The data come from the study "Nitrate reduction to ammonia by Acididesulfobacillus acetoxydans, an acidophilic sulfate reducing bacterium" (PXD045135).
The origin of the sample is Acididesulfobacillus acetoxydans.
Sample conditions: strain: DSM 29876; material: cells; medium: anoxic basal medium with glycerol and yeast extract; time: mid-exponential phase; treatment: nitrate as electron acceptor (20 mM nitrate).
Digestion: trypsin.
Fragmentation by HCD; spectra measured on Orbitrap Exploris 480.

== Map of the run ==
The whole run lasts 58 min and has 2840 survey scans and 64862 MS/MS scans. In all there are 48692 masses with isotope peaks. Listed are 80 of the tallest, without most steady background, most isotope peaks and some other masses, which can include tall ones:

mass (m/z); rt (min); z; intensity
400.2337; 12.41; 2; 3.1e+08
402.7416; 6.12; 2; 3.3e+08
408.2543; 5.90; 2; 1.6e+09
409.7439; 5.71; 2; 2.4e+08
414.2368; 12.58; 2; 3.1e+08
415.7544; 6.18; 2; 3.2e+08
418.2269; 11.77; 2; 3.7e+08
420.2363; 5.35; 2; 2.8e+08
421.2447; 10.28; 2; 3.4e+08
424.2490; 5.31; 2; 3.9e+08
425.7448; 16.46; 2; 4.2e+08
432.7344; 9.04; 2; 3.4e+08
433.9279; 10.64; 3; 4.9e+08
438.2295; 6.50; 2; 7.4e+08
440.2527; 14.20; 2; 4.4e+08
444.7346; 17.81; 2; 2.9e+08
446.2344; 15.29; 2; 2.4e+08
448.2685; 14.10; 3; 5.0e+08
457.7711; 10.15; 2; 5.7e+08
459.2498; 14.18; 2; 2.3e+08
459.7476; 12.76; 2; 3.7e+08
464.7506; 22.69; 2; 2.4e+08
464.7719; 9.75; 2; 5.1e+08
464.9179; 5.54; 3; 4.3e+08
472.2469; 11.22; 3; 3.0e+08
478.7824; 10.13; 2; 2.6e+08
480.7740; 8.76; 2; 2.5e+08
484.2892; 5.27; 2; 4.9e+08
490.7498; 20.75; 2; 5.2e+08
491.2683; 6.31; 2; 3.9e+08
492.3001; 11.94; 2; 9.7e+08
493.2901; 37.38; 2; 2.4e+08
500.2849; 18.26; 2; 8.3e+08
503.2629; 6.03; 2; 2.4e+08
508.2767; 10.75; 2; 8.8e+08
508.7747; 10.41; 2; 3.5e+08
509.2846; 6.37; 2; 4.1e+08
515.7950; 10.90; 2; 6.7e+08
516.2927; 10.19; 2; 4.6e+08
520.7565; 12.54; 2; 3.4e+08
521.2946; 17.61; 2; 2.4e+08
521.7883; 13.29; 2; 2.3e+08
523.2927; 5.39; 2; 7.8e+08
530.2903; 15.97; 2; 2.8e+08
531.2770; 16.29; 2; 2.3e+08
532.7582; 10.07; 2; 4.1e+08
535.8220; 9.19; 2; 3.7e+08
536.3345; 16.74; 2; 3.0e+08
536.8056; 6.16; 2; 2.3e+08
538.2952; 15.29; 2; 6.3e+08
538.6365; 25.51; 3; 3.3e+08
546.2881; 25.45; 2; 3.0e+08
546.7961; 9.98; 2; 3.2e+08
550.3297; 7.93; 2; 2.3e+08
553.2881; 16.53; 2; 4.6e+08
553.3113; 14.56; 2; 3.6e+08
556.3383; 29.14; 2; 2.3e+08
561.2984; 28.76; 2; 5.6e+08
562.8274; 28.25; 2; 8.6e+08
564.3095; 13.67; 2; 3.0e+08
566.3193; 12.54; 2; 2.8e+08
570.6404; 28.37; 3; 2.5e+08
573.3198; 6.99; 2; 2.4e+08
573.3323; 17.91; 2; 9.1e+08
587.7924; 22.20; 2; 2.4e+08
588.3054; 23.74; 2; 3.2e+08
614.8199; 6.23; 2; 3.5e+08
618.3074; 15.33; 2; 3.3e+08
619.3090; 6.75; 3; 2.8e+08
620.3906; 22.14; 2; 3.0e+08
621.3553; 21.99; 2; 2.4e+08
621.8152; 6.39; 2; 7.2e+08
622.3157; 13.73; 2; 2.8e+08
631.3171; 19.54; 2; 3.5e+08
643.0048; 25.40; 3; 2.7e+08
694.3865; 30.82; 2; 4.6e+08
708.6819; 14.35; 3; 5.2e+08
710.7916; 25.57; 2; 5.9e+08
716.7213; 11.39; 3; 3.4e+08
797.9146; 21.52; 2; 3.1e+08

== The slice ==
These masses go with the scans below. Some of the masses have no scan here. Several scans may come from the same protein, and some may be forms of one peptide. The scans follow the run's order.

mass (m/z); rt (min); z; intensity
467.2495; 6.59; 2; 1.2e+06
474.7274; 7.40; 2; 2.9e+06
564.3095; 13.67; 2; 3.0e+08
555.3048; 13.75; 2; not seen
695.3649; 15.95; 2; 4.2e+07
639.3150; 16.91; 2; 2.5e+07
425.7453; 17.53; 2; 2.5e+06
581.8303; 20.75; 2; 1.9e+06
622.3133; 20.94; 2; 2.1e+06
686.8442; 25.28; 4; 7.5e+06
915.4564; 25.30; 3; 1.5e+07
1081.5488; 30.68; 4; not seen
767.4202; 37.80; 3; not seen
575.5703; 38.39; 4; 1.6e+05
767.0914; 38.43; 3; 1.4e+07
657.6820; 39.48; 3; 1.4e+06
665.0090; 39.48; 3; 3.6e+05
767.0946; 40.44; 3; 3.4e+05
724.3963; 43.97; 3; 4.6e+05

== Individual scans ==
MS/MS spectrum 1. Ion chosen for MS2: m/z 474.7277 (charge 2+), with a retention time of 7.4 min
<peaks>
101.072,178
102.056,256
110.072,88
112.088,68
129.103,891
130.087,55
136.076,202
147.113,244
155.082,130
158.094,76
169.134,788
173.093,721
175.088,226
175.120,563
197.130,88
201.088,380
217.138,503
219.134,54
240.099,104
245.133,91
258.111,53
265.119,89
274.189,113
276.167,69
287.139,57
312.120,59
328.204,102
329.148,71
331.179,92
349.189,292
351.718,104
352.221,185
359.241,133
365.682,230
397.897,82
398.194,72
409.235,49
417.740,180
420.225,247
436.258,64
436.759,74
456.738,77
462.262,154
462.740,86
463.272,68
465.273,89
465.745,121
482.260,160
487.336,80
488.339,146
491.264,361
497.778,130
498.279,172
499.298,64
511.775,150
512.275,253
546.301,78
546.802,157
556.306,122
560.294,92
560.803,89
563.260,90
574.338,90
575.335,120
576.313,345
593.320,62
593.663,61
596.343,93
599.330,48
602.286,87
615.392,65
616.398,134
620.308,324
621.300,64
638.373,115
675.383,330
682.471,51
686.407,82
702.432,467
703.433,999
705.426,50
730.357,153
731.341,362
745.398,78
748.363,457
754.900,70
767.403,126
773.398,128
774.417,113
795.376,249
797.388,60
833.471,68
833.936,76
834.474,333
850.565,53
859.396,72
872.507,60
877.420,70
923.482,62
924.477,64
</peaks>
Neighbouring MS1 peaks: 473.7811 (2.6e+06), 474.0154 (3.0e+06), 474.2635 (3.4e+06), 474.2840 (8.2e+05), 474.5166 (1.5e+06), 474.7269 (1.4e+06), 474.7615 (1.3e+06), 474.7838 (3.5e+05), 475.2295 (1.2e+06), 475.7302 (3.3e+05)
Call: AEQEAAW(ox)K, probability 90%
Protein: Bacterial extracellular solute-binding protein (DEACI_1310, A0A8S0XVX2)
Fragment ions:
ion	m/z
Imm-Q	101.072
Imm-E	102.056
y(1)-H2O	129.103
y(1)-NH3	130.087
y(1)	147.113
a(2)	173.093
b(2)	201.088
b(3)-NH3	312.120
b(3)	329.148
y(2)-H2O	331.179
y(2)	349.189
y(6)-H2O^2	365.682
y(3)	420.225
y(4)	491.264
y(5)	620.308
y(6)-H2O	730.357
y(6)-NH3	731.341
y(6)	748.363
y(7)-H2O	859.396
y(7)	877.420

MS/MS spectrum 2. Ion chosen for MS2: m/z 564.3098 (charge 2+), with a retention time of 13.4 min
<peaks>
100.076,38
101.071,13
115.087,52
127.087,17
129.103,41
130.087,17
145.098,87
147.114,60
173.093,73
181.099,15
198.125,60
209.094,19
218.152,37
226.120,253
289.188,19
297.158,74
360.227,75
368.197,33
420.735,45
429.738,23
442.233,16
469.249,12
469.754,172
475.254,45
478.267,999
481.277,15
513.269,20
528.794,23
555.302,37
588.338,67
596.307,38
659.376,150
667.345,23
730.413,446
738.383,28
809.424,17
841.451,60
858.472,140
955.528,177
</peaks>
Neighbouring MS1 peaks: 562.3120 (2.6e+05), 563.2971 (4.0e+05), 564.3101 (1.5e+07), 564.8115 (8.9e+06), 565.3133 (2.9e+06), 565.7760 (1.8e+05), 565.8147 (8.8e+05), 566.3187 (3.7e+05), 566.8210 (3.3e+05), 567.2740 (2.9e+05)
Call: ATPQAALDAAAK, probability 99%
Protein: Bacterial extracellular solute-binding protein (DEACI_1310, A0A8S0XVX2)
Fragment ions:
ion	m/z
Imm-Q	101.071
y(1)-H2O	129.103
y(1)-NH3	130.087
a(2)	145.098
y(1)	147.114
b(2)	173.093
PQ-CO internal	198.125
y(2)	218.152
PQ internal	226.120
y(3)	289.188
PQA internal	297.158
y(4)	360.227
PQAA internal	368.197
y(9)-H2O^2	420.735
y(9)^2	429.738
y(10)-NH3^2	469.754
y(5)	475.254
y(10)^2	478.267
PQAAL internal	481.277
y(11)^2	528.794
precursor-H2O^2	555.302
y(6)	588.338
PQAALD internal	596.307
y(7)	659.376
y(8)	730.413
y(9)-NH3	841.451
y(9)	858.472
y(10)	955.528

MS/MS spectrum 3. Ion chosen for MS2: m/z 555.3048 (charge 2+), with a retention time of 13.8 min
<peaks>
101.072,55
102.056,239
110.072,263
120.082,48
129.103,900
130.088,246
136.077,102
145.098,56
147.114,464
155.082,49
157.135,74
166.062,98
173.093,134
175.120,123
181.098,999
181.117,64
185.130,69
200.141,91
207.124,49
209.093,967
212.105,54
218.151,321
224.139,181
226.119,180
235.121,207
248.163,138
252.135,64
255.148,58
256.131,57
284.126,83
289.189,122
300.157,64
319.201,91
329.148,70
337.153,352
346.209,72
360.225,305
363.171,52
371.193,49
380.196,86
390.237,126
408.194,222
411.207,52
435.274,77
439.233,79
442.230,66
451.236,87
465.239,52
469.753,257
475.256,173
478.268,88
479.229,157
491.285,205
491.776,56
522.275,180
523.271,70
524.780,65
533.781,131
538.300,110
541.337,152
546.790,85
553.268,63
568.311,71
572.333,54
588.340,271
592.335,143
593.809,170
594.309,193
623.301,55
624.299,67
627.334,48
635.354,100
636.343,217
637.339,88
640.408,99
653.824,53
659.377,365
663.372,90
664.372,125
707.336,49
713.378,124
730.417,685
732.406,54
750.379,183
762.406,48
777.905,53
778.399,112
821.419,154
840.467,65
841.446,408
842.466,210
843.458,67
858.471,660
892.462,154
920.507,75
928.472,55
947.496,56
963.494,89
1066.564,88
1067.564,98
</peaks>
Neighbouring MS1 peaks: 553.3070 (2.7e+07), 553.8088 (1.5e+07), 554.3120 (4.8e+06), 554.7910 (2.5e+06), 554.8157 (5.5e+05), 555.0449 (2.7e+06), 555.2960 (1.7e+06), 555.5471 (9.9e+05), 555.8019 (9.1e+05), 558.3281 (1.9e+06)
Against scan 2, the neutral mass is about 18.01 Da lighter. Shared peaks include that scan's y(3), y(4), y(5), y(6), y(7), y(8), y(9) and y(10)^2. Moved by the same mass: that scan's b(2) to 155.082.
Call: AT(-h2o)PQAALDAAAK, probability 85%
Protein: Bacterial extracellular solute-binding protein (DEACI_1310, A0A8S0XVX2)
Fragment ions:
ion	m/z
Imm-Q	101.072
y(1)-H2O	129.103
y(1)-NH3	130.088
y(1)	147.114
b(2)	155.082
y(2)-H2O	200.141
y(2)	218.151
a(3)	224.139
b(3)	252.135
y(3)	289.189
ALD internal	300.157
DAAA internal	329.148
y(4)	360.225
b(4)-NH3	363.171
AALD internal	371.193
b(4)	380.196
b(5)	451.236
y(10)-NH3^2	469.753
y(5)	475.256
y(10)^2	478.268
b(6)	522.275
precursor-NH3^2	546.790
y(6)	588.340
b(7)	635.354
y(7)	659.377
y(8)-NH3	713.378
y(8)	730.417
b(8)	750.379
b(9)	821.419
y(9)-H2O	840.467
y(9)-NH3	841.446
y(9)	858.471
b(10)	892.462
b(11)	963.494

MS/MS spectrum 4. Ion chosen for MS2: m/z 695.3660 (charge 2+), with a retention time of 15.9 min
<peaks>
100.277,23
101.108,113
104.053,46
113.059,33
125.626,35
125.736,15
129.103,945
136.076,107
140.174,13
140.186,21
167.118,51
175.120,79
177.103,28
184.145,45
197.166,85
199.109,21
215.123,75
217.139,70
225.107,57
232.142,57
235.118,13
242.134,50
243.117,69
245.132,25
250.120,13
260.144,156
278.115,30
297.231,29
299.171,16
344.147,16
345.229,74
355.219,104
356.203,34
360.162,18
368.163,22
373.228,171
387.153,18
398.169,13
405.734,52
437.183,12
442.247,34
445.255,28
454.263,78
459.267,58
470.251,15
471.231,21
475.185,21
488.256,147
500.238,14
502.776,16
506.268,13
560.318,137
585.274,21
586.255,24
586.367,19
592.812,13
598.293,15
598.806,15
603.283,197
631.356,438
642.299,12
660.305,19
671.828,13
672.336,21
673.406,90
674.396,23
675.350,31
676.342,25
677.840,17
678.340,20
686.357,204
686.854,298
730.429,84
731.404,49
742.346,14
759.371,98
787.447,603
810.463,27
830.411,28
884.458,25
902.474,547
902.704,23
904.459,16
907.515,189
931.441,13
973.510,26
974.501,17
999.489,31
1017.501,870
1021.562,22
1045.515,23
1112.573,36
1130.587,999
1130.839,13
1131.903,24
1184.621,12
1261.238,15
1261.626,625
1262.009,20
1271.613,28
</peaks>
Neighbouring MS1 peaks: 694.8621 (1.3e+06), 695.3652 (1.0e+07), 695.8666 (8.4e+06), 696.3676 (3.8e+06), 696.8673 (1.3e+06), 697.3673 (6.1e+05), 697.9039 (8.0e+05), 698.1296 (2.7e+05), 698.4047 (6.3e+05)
Call: KMIDDGVATNLGR, probability 99%
Protein: Bacterial extracellular solute-binding protein (DEACI_1310, A0A8S0XVX2)
Fragment ions:
ion	m/z
a(1)	101.108
Imm-M	104.053
y(1)	175.120
MI-CO internal	217.139
y(2)	232.142
b(2)-H2O	242.134
b(2)-NH3	243.117
MI internal	245.132
b(2)	260.144
IDD internal	344.147
y(3)	345.229
b(3)-H2O	355.219
b(3)-NH3	356.203
MID internal	360.162
b(3)	373.228
DDGV internal	387.153
y(4)-NH3	442.247
y(4)	459.267
b(4)-NH3	471.231
MIDD internal	475.185
b(4)	488.256
y(5)	560.318
b(5)-H2O	585.274
b(5)-NH3	586.255
b(5)	603.283
y(6)	631.356
b(6)-H2O	642.299
b(6)	660.305
precursor-H2O^2	686.357
precursor-NH3^2	686.854
y(7)	730.429
b(7)-NH3	742.346
b(7)	759.371
y(8)	787.447
b(8)	830.411
y(9)-H2O	884.458
y(9)	902.474
y(10)-H2O	999.489
y(10)	1017.501
y(11)-H2O	1112.573
y(11)	1130.587
y(12)	1261.626
Looks chimeric with: GFYNPHSQIAVR (2+, m/z 694.86): b(3) 368.163, y(5) 586.367, y(6) 673.406, y(7) 810.463, y(8) 907.515, y(9) 1021.562, y(10) 1184.621

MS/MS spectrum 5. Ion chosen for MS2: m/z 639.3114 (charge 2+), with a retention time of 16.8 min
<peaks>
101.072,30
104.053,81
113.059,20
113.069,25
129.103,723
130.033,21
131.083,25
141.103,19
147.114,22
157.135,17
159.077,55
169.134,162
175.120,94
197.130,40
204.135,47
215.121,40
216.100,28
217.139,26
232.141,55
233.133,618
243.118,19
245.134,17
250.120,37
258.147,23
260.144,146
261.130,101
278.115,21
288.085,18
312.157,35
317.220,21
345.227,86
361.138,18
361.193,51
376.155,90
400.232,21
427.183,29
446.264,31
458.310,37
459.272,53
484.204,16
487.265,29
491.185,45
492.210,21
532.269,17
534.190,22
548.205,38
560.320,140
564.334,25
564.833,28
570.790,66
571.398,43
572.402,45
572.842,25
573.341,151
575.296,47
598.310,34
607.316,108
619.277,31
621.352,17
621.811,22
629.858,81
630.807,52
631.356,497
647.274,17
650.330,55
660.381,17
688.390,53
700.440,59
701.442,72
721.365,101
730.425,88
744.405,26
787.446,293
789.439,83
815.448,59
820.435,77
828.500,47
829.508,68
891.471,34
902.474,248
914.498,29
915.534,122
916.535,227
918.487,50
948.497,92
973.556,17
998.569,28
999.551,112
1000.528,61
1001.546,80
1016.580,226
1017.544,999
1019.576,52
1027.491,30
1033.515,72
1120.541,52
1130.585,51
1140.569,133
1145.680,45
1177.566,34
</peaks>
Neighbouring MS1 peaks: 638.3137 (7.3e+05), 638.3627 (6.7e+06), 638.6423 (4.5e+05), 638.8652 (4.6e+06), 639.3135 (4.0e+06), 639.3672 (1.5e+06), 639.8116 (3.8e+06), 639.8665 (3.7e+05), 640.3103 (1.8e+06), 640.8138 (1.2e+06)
Against scan 4, this peptide measures about 112.11 Da lighter. Shared peaks include that scan's y(3), y(4), y(5), y(6), y(7), y(8), y(9) and y(11). Moved by the same mass: scan 4's b(4) to 376.155 (b(3) here), b(5) to 491.185 (b(4) here), b(6) to 548.205 (b(5) here), b(7) to 647.274 (b(6) here).
Call: M(ox)IDDGVATNLGR, probability 90%
Protein: Bacterial extracellular solute-binding protein (DEACI_1310, A0A8S0XVX2)
Fragment ions:
ion	m/z
Imm-M	104.053
y(1)	175.120
b(2)-CH4SO	197.130
y(2)	232.141
a(2)	233.133
b(2)-H2O	243.118
b(2)	261.130
DDG internal	288.085
b(3)-CH4SO	312.157
y(3)	345.227
b(3)	376.155
b(4)-CH4SO	427.183
y(4)	459.272
b(5)-CH4SO	484.204
b(4)	491.185
b(5)	548.205
y(5)	560.320
precursor-CH4SO^2	607.316
a(6)	619.277
precursor-NH3^2	630.807
y(6)	631.356
b(6)	647.274
y(7)	730.425
y(8)	787.446
y(9)	902.474
y(11)	1130.585
Looks chimeric with: MKTSQEIIGLR (2+, m/z 638.36): b(2) 260.144, b(3) 361.193, y(4) 458.310, y(5) 571.398, y(6) 700.440, y(7) 828.500, y(8) 915.534, y(9) 1016.580

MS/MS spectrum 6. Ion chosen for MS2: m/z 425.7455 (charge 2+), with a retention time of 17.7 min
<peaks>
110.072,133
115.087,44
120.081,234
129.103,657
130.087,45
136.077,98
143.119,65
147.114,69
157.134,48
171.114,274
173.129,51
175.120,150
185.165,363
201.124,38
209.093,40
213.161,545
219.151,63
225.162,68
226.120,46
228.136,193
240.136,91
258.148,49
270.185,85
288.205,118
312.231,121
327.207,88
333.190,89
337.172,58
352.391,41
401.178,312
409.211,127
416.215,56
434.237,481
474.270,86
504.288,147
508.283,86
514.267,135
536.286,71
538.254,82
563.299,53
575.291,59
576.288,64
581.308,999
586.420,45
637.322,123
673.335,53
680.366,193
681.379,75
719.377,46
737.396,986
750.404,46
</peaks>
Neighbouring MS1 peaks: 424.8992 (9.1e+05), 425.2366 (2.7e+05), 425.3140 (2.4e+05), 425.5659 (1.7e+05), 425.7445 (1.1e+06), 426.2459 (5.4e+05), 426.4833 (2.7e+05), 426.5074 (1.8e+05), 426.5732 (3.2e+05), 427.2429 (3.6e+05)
Call: IGVFTSAR, probability 99%
Protein: Bacterial extracellular solute-binding protein (DEACI_1310, A0A8S0XVX2)
Fragment ions:
ion	m/z
Imm-F	120.081
a(2)	143.119
b(2)	171.114
y(1)	175.120
b(3)	270.185
y(3)	333.190
y(4)	434.237
y(5)-H2O	563.299
y(5)	581.308
y(7)	737.396

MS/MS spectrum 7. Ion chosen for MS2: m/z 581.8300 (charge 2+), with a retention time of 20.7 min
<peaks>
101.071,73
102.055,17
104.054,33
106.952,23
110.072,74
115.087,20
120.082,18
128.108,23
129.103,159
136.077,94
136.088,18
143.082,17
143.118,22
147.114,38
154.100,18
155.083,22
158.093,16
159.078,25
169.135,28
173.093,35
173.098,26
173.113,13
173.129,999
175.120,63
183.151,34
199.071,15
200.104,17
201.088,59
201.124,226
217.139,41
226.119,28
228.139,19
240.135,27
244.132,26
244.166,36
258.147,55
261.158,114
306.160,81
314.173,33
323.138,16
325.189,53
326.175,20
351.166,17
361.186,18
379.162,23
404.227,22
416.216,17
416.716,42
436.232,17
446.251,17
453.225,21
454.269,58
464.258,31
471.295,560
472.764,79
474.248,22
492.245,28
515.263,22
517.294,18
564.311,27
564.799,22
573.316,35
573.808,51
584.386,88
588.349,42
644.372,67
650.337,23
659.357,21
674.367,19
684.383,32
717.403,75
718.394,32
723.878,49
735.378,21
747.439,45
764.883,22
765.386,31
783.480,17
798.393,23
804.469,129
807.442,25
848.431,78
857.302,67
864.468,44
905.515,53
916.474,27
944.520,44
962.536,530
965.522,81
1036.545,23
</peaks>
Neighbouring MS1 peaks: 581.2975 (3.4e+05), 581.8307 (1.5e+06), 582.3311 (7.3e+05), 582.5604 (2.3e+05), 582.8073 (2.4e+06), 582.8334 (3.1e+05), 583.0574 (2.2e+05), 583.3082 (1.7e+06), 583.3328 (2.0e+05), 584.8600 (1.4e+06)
Call: TVGTGYLPINK, probability 99%
Protein: Bacterial extracellular solute-binding protein (DEACI_1310, A0A8S0XVX2)
Fragment ions:
ion	m/z
y(1)-H2O	129.103
Imm-Y	136.077
y(1)	147.114
GT internal	159.078
a(2)	173.129
b(2)	201.124
b(3)-H2O	240.135
y(2)-NH3	244.132
b(3)	258.147
y(2)	261.158
PIN internal	325.189
GTGY internal	379.162
b(5)	416.216
y(4)-NH3	454.269
y(4)	471.295
y(9)-H2O^2	472.764
precursor-NH3^2	573.316
y(5)	584.386
y(6)	747.439
y(7)	804.469
y(8)	905.515
y(9)-H2O	944.520
y(9)	962.536

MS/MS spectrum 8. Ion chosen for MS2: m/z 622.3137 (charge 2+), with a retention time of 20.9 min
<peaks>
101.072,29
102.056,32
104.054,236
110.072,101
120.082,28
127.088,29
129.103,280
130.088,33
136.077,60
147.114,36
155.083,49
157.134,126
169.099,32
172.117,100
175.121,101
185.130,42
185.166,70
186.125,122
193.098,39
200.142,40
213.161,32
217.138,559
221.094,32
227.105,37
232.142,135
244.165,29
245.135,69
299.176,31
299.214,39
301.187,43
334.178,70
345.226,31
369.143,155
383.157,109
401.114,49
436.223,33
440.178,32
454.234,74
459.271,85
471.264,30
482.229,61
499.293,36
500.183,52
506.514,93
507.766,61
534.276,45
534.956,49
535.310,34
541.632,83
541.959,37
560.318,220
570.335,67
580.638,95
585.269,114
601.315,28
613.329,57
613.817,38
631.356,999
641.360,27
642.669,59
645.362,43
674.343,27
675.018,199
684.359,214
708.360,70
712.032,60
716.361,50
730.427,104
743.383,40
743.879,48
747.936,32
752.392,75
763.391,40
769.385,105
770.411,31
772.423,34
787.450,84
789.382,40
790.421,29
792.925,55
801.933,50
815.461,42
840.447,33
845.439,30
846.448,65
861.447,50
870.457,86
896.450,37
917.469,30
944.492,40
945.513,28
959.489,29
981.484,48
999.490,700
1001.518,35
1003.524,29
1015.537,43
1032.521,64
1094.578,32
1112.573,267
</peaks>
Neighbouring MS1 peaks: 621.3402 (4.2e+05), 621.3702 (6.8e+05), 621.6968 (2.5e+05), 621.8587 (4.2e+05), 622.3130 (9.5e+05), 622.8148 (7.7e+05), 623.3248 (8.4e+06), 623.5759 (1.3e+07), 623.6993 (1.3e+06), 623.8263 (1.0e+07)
Call: MID(-h2o)DGVATNLGR, probability 45% / MIDD(-h2o)GVATNLGR, probability 45%
These differ only in where the modification sits.
Protein: Bacterial extracellular solute-binding protein (DEACI_1310, A0A8S0XVX2)
Fragment ions (best match):
ion	m/z
Imm-M	104.054
y(1)	175.121
a(2)	217.138
y(2)	232.142
b(2)	245.135
y(3)	345.226
D(-h2o)DGV internal	369.143
ID(-h2o)DG internal	383.157
y(4)	459.271
y(5)	560.318
y(6)	631.356
y(7)	730.427
y(8)-NH3	770.411
y(8)	787.450
y(10)-H2O	981.484
y(10)	999.490
y(11)-H2O	1094.578
y(11)	1112.573

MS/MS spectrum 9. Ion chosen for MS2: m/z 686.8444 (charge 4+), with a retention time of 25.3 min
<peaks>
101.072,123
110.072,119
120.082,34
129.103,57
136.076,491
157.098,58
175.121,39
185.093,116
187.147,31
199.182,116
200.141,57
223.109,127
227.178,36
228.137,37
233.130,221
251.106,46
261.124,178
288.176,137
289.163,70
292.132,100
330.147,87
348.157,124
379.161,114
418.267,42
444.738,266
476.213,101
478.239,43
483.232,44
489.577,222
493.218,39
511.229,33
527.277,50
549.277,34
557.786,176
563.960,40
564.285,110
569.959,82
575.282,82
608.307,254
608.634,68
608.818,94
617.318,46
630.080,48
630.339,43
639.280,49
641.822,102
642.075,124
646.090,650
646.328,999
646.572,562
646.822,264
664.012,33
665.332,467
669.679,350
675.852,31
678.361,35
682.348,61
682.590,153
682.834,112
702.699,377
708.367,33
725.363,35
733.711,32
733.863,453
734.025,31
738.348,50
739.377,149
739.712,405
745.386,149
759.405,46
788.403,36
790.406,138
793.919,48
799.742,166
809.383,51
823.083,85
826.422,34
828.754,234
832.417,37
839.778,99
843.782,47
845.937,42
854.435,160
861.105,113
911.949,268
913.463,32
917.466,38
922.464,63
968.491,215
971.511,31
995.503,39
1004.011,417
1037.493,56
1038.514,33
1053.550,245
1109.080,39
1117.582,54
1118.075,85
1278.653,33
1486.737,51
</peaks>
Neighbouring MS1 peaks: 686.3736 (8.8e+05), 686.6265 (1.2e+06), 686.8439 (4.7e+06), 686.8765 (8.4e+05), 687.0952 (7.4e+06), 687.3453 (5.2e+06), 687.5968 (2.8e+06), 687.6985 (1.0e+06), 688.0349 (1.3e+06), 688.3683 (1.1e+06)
Call: YPSYQVALDQLHNTPENRVTEGGR, probability 99%
Protein: Bacterial extracellular solute-binding protein (DEACI_1310, A0A8S0XVX2)
Fragment ions:
ion	m/z
Imm-Q	101.072
Imm-H	110.072
Imm-Y	136.076
PS-CO internal	157.098
y(1)	175.121
PS internal	185.093
QV-CO internal	200.141
SY-CO internal	223.109
QV internal	228.137
a(2)	233.130
SY internal	251.106
b(2)	261.124
y(3)	289.163
YQ internal	292.132
b(3)-H2O	330.147
b(3)	348.157
SYQ internal	379.161
y(8)^2	444.738
y(13)^3	489.577
b(4)-H2O	493.218
b(4)	511.229
y(14)^3	527.277
y(10)-NH3^2	549.277
y(10)^2	557.786
y(15)^3	569.959
PSYQV internal	575.282
y(11)^2	608.307
b(5)	639.280
PSYQVA internal	646.328
y(12)^2	665.332
y(18)^3	669.679
precursor-H2O^4	682.348
precursor-NH3^4	682.590
y(19)^3	702.699
b(12)^2	708.367
y(13)^2	733.863
b(6)	738.348
y(20)^3	745.386
y(14)^2	790.406
y(21)^3	799.742
b(7)	809.383
y(22)^3	828.754
y(15)^2	854.435
y(23)^3	861.105
y(16)^2	911.949
b(8)	922.464
y(17)^2	968.491
y(18)-NH3^2	995.503
y(18)^2	1004.011
b(9)	1037.493
y(19)^2	1053.550
y(20)^2	1117.582
y(20)^2 iso1	1118.075
b(11)	1278.653

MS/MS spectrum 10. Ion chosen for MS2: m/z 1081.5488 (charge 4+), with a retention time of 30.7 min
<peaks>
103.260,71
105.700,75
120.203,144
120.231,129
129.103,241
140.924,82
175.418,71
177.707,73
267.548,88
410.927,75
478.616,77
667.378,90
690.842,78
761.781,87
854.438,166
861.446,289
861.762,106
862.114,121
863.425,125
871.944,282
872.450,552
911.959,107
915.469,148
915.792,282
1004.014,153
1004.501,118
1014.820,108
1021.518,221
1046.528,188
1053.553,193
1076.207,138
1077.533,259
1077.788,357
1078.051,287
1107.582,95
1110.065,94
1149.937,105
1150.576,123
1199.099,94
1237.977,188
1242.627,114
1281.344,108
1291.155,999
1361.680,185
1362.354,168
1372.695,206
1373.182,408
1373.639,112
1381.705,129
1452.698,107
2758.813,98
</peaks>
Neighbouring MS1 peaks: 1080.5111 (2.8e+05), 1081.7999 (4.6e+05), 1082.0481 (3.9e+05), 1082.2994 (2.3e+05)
Relative to scan 9, the neutral mass is about 1578.82 Da heavier. Shared peaks include that scan's y(15)^2, y(16)^2, y(18)^2 and y(19)^2.
Call: AAVNEQTYKDFLAKYPSYQVALDQLHNTPENRVTEGGR, probability 60%
Protein: Bacterial extracellular solute-binding protein (DEACI_1310, A0A8S0XVX2), if the peptide is right
Fragment ions:
ion	m/z
b(12)^2	690.842
y(15)^2	854.438
b(15)-NH3^2	863.425
b(15)^2	871.944
b(15)^2 iso1	872.450
y(16)^2	911.959
b(24)^3	915.469
y(18)^2	1004.014
y(19)^2	1053.553
b(20)-NH3^2	1150.576
y(21)^2	1199.099
y(22)^2	1242.627
y(23)^2	1291.155
b(24)^2	1372.695

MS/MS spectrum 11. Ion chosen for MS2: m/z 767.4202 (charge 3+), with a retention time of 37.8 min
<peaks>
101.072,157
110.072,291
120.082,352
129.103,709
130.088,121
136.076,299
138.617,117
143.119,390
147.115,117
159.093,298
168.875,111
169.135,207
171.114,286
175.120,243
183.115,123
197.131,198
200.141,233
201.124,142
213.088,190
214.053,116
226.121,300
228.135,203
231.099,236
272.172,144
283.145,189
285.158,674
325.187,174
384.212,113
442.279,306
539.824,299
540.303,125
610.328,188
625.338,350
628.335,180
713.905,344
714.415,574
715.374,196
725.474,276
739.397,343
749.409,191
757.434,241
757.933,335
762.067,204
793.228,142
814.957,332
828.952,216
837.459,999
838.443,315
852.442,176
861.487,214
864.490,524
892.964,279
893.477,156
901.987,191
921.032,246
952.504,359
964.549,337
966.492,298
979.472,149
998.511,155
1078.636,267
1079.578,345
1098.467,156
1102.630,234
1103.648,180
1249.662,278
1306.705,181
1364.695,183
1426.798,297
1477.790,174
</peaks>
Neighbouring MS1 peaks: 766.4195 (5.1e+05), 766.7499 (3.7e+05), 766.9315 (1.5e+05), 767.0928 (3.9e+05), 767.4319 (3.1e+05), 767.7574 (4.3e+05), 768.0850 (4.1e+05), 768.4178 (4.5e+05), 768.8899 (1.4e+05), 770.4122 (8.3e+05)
Call: AATESLVN(deam)SPAGVQILTWWKK, probability 45% / AATESLVNSPAGVQ(deam)ILTWWKK, probability 40%
These differ only in where the modification sits.
Protein: Bacterial extracellular solute-binding protein (DEACI_1310, A0A8S0XVX2)
Fragment ions (best match):
ion	m/z
Imm-Q	101.072
y(1)-H2O	129.103
y(1)-NH3	130.088
y(1)	147.115
Imm-W	159.093
b(3)-H2O	226.121
AGV internal	228.135
GVQ internal	285.158
PAGV internal	325.187
y(12)^2	713.905
y(13)^2	757.434
y(13)^2 iso1	757.933
y(14)^2	814.957
y(6)	861.487
y(15)^2	864.490
y(16)^2	921.032
y(17)^2	964.549
y(19)^2	1079.578
y(8)	1102.630
y(12)	1426.798

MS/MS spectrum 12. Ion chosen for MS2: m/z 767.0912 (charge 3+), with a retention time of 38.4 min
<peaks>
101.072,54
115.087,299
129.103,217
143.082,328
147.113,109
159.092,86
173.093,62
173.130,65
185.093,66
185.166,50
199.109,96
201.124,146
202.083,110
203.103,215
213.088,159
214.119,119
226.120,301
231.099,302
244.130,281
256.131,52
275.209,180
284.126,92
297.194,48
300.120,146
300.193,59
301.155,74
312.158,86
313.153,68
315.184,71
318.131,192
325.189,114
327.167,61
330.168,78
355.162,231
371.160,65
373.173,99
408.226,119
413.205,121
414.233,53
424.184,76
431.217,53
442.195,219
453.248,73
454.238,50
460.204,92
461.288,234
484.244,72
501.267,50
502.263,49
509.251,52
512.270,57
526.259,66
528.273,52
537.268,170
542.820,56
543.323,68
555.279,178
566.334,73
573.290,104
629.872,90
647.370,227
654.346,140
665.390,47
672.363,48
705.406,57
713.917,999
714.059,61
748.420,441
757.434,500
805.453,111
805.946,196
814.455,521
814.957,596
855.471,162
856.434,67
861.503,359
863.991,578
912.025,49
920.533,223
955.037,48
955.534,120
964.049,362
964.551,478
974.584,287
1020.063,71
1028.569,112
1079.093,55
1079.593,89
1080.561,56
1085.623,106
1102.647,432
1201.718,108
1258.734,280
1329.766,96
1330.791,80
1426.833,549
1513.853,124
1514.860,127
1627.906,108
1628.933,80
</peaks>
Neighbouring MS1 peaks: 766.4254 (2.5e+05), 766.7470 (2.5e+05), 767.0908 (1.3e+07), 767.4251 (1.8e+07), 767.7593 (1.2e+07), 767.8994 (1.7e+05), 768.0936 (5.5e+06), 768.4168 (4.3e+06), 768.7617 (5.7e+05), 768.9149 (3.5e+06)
Call: AATESLVNSPAGVQILTWWKK, probability 99%
Protein: Bacterial extracellular solute-binding protein (DEACI_1310, A0A8S0XVX2)
Fragment ions:
ion	m/z
Imm-Q	101.072
a(2)	115.087
y(1)-H2O	129.103
b(2)	143.082
y(1)	147.113
Imm-W	159.092
AT internal	173.093
SL-CO internal	173.130
SP internal	185.093
SL internal	201.124
NS internal	202.083
TE-CO internal	203.103
TE-H2O internal	213.088
VN internal	214.119
b(3)-H2O	226.120
TE internal	231.099
b(3)	244.130
SPA internal	256.131
y(2)	275.209
TES-H2O internal	300.120
SLV internal	300.193
VNS internal	301.155
ESL-H2O internal	312.158
SPAG internal	313.153
WK internal	315.184
TES internal	318.131
PAGV internal	325.189
ESL internal	330.168
b(4)-H2O	355.162
b(4)	373.173
SLVN internal	414.233
TESL internal	431.217
b(5)-H2O	442.195
PAGVQ internal	453.248
b(5)	460.204
y(3)	461.288
WWK internal	501.267
y(8)-H2O^2	542.820
y(8)-H2O^2 iso1	543.323
b(6)-H2O	555.279
PAGVQI internal	566.334
b(6)	573.290
y(10)^2	629.872
y(4)	647.370
b(7)-H2O	654.346
y(11)^2	665.390
b(7)	672.363
y(12)-NH3^2	705.406
y(12)^2	713.917
y(5)	748.420
y(13)^2	757.434
y(14)-H2O^2	805.453
y(14)-NH3^2	805.946
y(14)^2	814.455
y(14)^2 iso1	814.957
y(15)-NH3^2	855.471
y(6)	861.503
y(15)^2	863.991
y(16)-NH3^2	912.025
y(16)^2	920.533
y(17)-H2O^2	955.037
y(17)-NH3^2	955.534
y(17)^2	964.049
y(17)^2 iso1	964.551
y(7)	974.584
y(18)-NH3^2	1020.063
y(18)^2	1028.569
y(19)^2	1079.093
y(19)^2 iso1	1079.593
y(8)-NH3	1085.623
y(8)	1102.647
y(9)	1201.718
y(10)	1258.734
y(11)	1329.766
y(12)	1426.833
y(13)	1513.853
y(13) iso1	1514.860
y(14)	1627.906

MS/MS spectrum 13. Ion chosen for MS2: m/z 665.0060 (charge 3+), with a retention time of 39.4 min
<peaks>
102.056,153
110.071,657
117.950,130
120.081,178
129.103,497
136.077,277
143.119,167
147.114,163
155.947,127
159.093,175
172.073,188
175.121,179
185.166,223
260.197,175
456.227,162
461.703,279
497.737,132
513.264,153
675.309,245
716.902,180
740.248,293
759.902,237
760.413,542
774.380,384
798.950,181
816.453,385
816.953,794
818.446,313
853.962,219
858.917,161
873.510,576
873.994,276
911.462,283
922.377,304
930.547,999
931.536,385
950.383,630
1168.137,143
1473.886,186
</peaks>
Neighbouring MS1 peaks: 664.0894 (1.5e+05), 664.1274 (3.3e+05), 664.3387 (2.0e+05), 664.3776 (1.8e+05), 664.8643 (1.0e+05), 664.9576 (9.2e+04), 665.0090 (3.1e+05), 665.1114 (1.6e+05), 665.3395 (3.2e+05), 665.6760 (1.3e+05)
Call: GNDATDSGPIIGGGSLWILK + a sodium ion in place of a proton (+21.982 Da) (site open), probability 40%
Protein: Bacterial extracellular solute-binding protein (DEACI_1310, A0A8S0XVX2), if the peptide is right
Fragment ions:
ion	m/z
y(1)-H2O	129.103
y(1)	147.114
Imm-W	159.093
b(2)	172.073
y(2)	260.197
b(8)	740.248
y(16)^2	818.446
y(17)^2	853.962
y(8)	873.510
y(18)^2	911.462
y(9)	930.547
b(10)	950.383

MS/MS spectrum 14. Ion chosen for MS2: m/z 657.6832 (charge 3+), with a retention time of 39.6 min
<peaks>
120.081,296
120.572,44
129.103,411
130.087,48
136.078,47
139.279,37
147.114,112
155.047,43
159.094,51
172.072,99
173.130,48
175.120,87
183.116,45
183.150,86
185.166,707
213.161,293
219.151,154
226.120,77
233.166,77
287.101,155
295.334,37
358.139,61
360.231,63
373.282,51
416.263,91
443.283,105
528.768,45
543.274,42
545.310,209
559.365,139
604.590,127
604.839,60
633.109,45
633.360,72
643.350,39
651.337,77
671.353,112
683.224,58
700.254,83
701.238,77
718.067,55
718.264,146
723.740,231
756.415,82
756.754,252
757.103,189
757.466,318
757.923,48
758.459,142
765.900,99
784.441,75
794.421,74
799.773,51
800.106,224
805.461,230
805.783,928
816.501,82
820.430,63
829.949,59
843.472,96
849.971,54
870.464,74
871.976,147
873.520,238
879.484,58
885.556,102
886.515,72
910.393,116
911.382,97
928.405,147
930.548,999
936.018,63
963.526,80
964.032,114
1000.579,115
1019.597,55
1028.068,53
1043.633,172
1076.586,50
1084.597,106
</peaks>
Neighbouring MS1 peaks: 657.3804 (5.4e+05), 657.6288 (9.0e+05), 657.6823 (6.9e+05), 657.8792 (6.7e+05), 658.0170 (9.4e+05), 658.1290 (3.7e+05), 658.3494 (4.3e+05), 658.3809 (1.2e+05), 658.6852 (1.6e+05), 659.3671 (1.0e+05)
Call: GNDATDSGPIIGGGSLWILK, probability 99%
Protein: Bacterial extracellular solute-binding protein (DEACI_1310, A0A8S0XVX2)
Fragment ions:
ion	m/z
y(1)-H2O	129.103
y(1)-NH3	130.087
y(1)	147.114
b(2)-NH3	155.047
Imm-W	159.094
b(2)	172.072
b(3)	287.101
b(4)	358.139
y(3)	373.282
y(4)	559.365
b(8)-H2O	700.254
b(8)-NH3	701.238
b(8)	718.264
y(7)	816.501
y(8)	873.520
b(10)-H2O	910.393
b(10)-NH3	911.382
b(10)	928.405
y(9)	930.548
y(10)	1043.633
Looks chimeric with: VIFVNKLDRENANLDKVLEQLR (4+, m/z 657.38): y(1) 175.120, b(2) 213.161, b(3) 360.231, y(3) 416.263, y(4) 545.310, y(6) 757.466, y(7) 885.556, y(8) 1000.579

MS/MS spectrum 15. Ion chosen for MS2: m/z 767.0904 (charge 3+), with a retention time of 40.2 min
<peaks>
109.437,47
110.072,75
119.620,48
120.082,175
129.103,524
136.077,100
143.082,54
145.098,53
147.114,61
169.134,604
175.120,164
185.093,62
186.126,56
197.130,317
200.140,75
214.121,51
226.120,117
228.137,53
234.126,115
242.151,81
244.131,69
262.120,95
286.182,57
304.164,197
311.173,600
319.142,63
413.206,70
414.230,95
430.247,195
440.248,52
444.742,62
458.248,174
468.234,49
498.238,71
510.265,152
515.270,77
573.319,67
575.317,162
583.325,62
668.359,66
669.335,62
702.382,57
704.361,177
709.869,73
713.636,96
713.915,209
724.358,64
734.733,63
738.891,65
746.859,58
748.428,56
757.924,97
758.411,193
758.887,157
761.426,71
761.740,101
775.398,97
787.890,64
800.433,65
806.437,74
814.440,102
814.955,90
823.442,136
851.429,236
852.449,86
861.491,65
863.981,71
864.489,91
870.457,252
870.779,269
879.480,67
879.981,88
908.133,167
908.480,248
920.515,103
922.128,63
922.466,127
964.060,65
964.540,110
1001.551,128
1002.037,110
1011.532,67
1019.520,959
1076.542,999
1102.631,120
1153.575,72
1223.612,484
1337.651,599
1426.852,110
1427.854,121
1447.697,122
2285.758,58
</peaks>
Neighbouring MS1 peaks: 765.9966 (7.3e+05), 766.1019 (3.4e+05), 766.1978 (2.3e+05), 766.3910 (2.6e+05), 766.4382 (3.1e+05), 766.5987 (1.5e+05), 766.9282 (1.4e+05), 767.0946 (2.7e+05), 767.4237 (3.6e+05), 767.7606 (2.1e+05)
Same precursor as scan 12, but 2 min later. Recurring here: scan 12's y(5), y(6), y(8), y(12)^2, y(14)^2, y(15)^2, y(16)^2 and y(17)^2.
Call: AATESLVNSPAGVQILTWWKK, probability 90%
Protein: Bacterial extracellular solute-binding protein (DEACI_1310, A0A8S0XVX2)
Fragment ions:
ion	m/z
y(1)-H2O	129.103
b(2)	143.082
y(1)	147.114
b(3)-H2O	226.120
b(3)	244.131
y(12)^2	713.915
y(5)	748.428
precursor-NH3^3	761.426
y(14)^2	814.440
y(6)	861.491
y(15)^2	863.981
y(15)^2 iso1	864.489
y(16)^2	920.515
y(17)^2	964.060
y(8)	1102.631

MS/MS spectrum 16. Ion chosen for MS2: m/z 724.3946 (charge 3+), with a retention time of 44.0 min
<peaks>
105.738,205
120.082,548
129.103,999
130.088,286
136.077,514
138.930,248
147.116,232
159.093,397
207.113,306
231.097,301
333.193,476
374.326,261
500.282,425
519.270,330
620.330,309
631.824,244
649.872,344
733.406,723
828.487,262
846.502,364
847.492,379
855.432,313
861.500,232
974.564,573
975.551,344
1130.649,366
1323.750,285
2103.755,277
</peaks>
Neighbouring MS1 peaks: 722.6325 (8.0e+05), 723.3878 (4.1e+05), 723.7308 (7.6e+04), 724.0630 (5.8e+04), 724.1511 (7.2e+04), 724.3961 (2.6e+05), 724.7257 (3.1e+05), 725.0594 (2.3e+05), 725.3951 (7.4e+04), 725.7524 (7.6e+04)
Compared with scan 15, the neutral mass is about 128.09 Da lighter. The peaks in common include scan 15's y(1). Shifted by that mass, divided by the ion's charge: that scan's y(5) to 620.330 (y(4) here), y(6) to 733.406 (y(5) here), y(8) to 974.564 (y(7) here), y(12)^2 to 649.872 (y(11)^2 here).
Call: AATESLVNSPAGVQILTWWK, probability 90%
Protein: Bacterial extracellular solute-binding protein (DEACI_1310, A0A8S0XVX2)
Fragment ions:
ion	m/z
y(1)-H2O	129.103
y(1)-NH3	130.088
y(1)	147.116
Imm-W	159.093
y(2)	333.193
y(3)	519.270
y(4)	620.330
y(11)^2	649.872
y(5)	733.406
y(6)-H2O	828.487
y(6)	846.502
y(15)-H2O^2	847.492
b(9)-H2O	855.432
y(7)	974.564
y(9)	1130.649

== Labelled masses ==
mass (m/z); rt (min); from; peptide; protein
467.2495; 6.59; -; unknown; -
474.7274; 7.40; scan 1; AEQEAAW(ox)K; Bacterial extracellular solute-binding protein (A0A8S0XVX2)
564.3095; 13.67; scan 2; ATPQAALDAAAK; Bacterial extracellular solute-binding protein (A0A8S0XVX2)
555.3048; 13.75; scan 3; AT(-h2o)PQAALDAAAK; Bacterial extracellular solute-binding protein (A0A8S0XVX2)
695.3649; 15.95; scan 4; KMIDDGVATNLGR; Bacterial extracellular solute-binding protein (A0A8S0XVX2)
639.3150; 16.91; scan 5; M(ox)IDDGVATNLGR; Bacterial extracellular solute-binding protein (A0A8S0XVX2)
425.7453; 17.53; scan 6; IGVFTSAR; Bacterial extracellular solute-binding protein (A0A8S0XVX2)
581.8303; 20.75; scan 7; TVGTGYLPINK; Bacterial extracellular solute-binding protein (A0A8S0XVX2)
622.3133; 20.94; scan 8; MID(-h2o)DGVATNLGR (site uncertain); Bacterial extracellular solute-binding protein (A0A8S0XVX2)
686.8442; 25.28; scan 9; YPSYQVALDQLHNTPENRVTEGGR; Bacterial extracellular solute-binding protein (A0A8S0XVX2)
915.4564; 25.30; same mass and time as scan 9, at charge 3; YPSYQVALDQLHNTPENRVTEGGR; Bacterial extracellular solute-binding protein (A0A8S0XVX2)
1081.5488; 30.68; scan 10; AAVNEQTYKDFLAKYPSYQVALDQLHNTPENRVTEGGR (uncertain); Bacterial extracellular solute-binding protein (A0A8S0XVX2), if the peptide is right
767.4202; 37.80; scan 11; AATESLVN(deam)SPAGVQILTWWKK (site uncertain); Bacterial extracellular solute-binding protein (A0A8S0XVX2)
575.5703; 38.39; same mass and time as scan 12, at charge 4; AATESLVNSPAGVQILTWWKK; Bacterial extracellular solute-binding protein (A0A8S0XVX2)
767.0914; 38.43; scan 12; AATESLVNSPAGVQILTWWKK; Bacterial extracellular solute-binding protein (A0A8S0XVX2)
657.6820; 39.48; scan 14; GNDATDSGPIIGGGSLWILK; Bacterial extracellular solute-binding protein (A0A8S0XVX2)
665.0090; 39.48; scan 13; GNDATDSGPIIGGGSLWILK + a sodium ion in place of a proton (+21.982 Da) (site open) (only a guess); Bacterial extracellular solute-binding protein (A0A8S0XVX2), if the peptide is right
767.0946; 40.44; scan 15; AATESLVNSPAGVQILTWWKK; Bacterial extracellular solute-binding protein (A0A8S0XVX2)
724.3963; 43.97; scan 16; AATESLVNSPAGVQILTWWK; Bacterial extracellular solute-binding protein (A0A8S0XVX2)

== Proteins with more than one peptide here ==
- Scans 1, 2, 3, 4, 5, 6, 7, 8, 9, 11, 12, 14, 15 and 16: 10 peptides of Bacterial extracellular solute-binding protein (DEACI_1310, A0A8S0XVX2). These scans cover residues 229-261, 306-325, 330-337, 352-362, 377-408 and 423-434 of its 450 residues. Scans 10 and 13 may belong here too.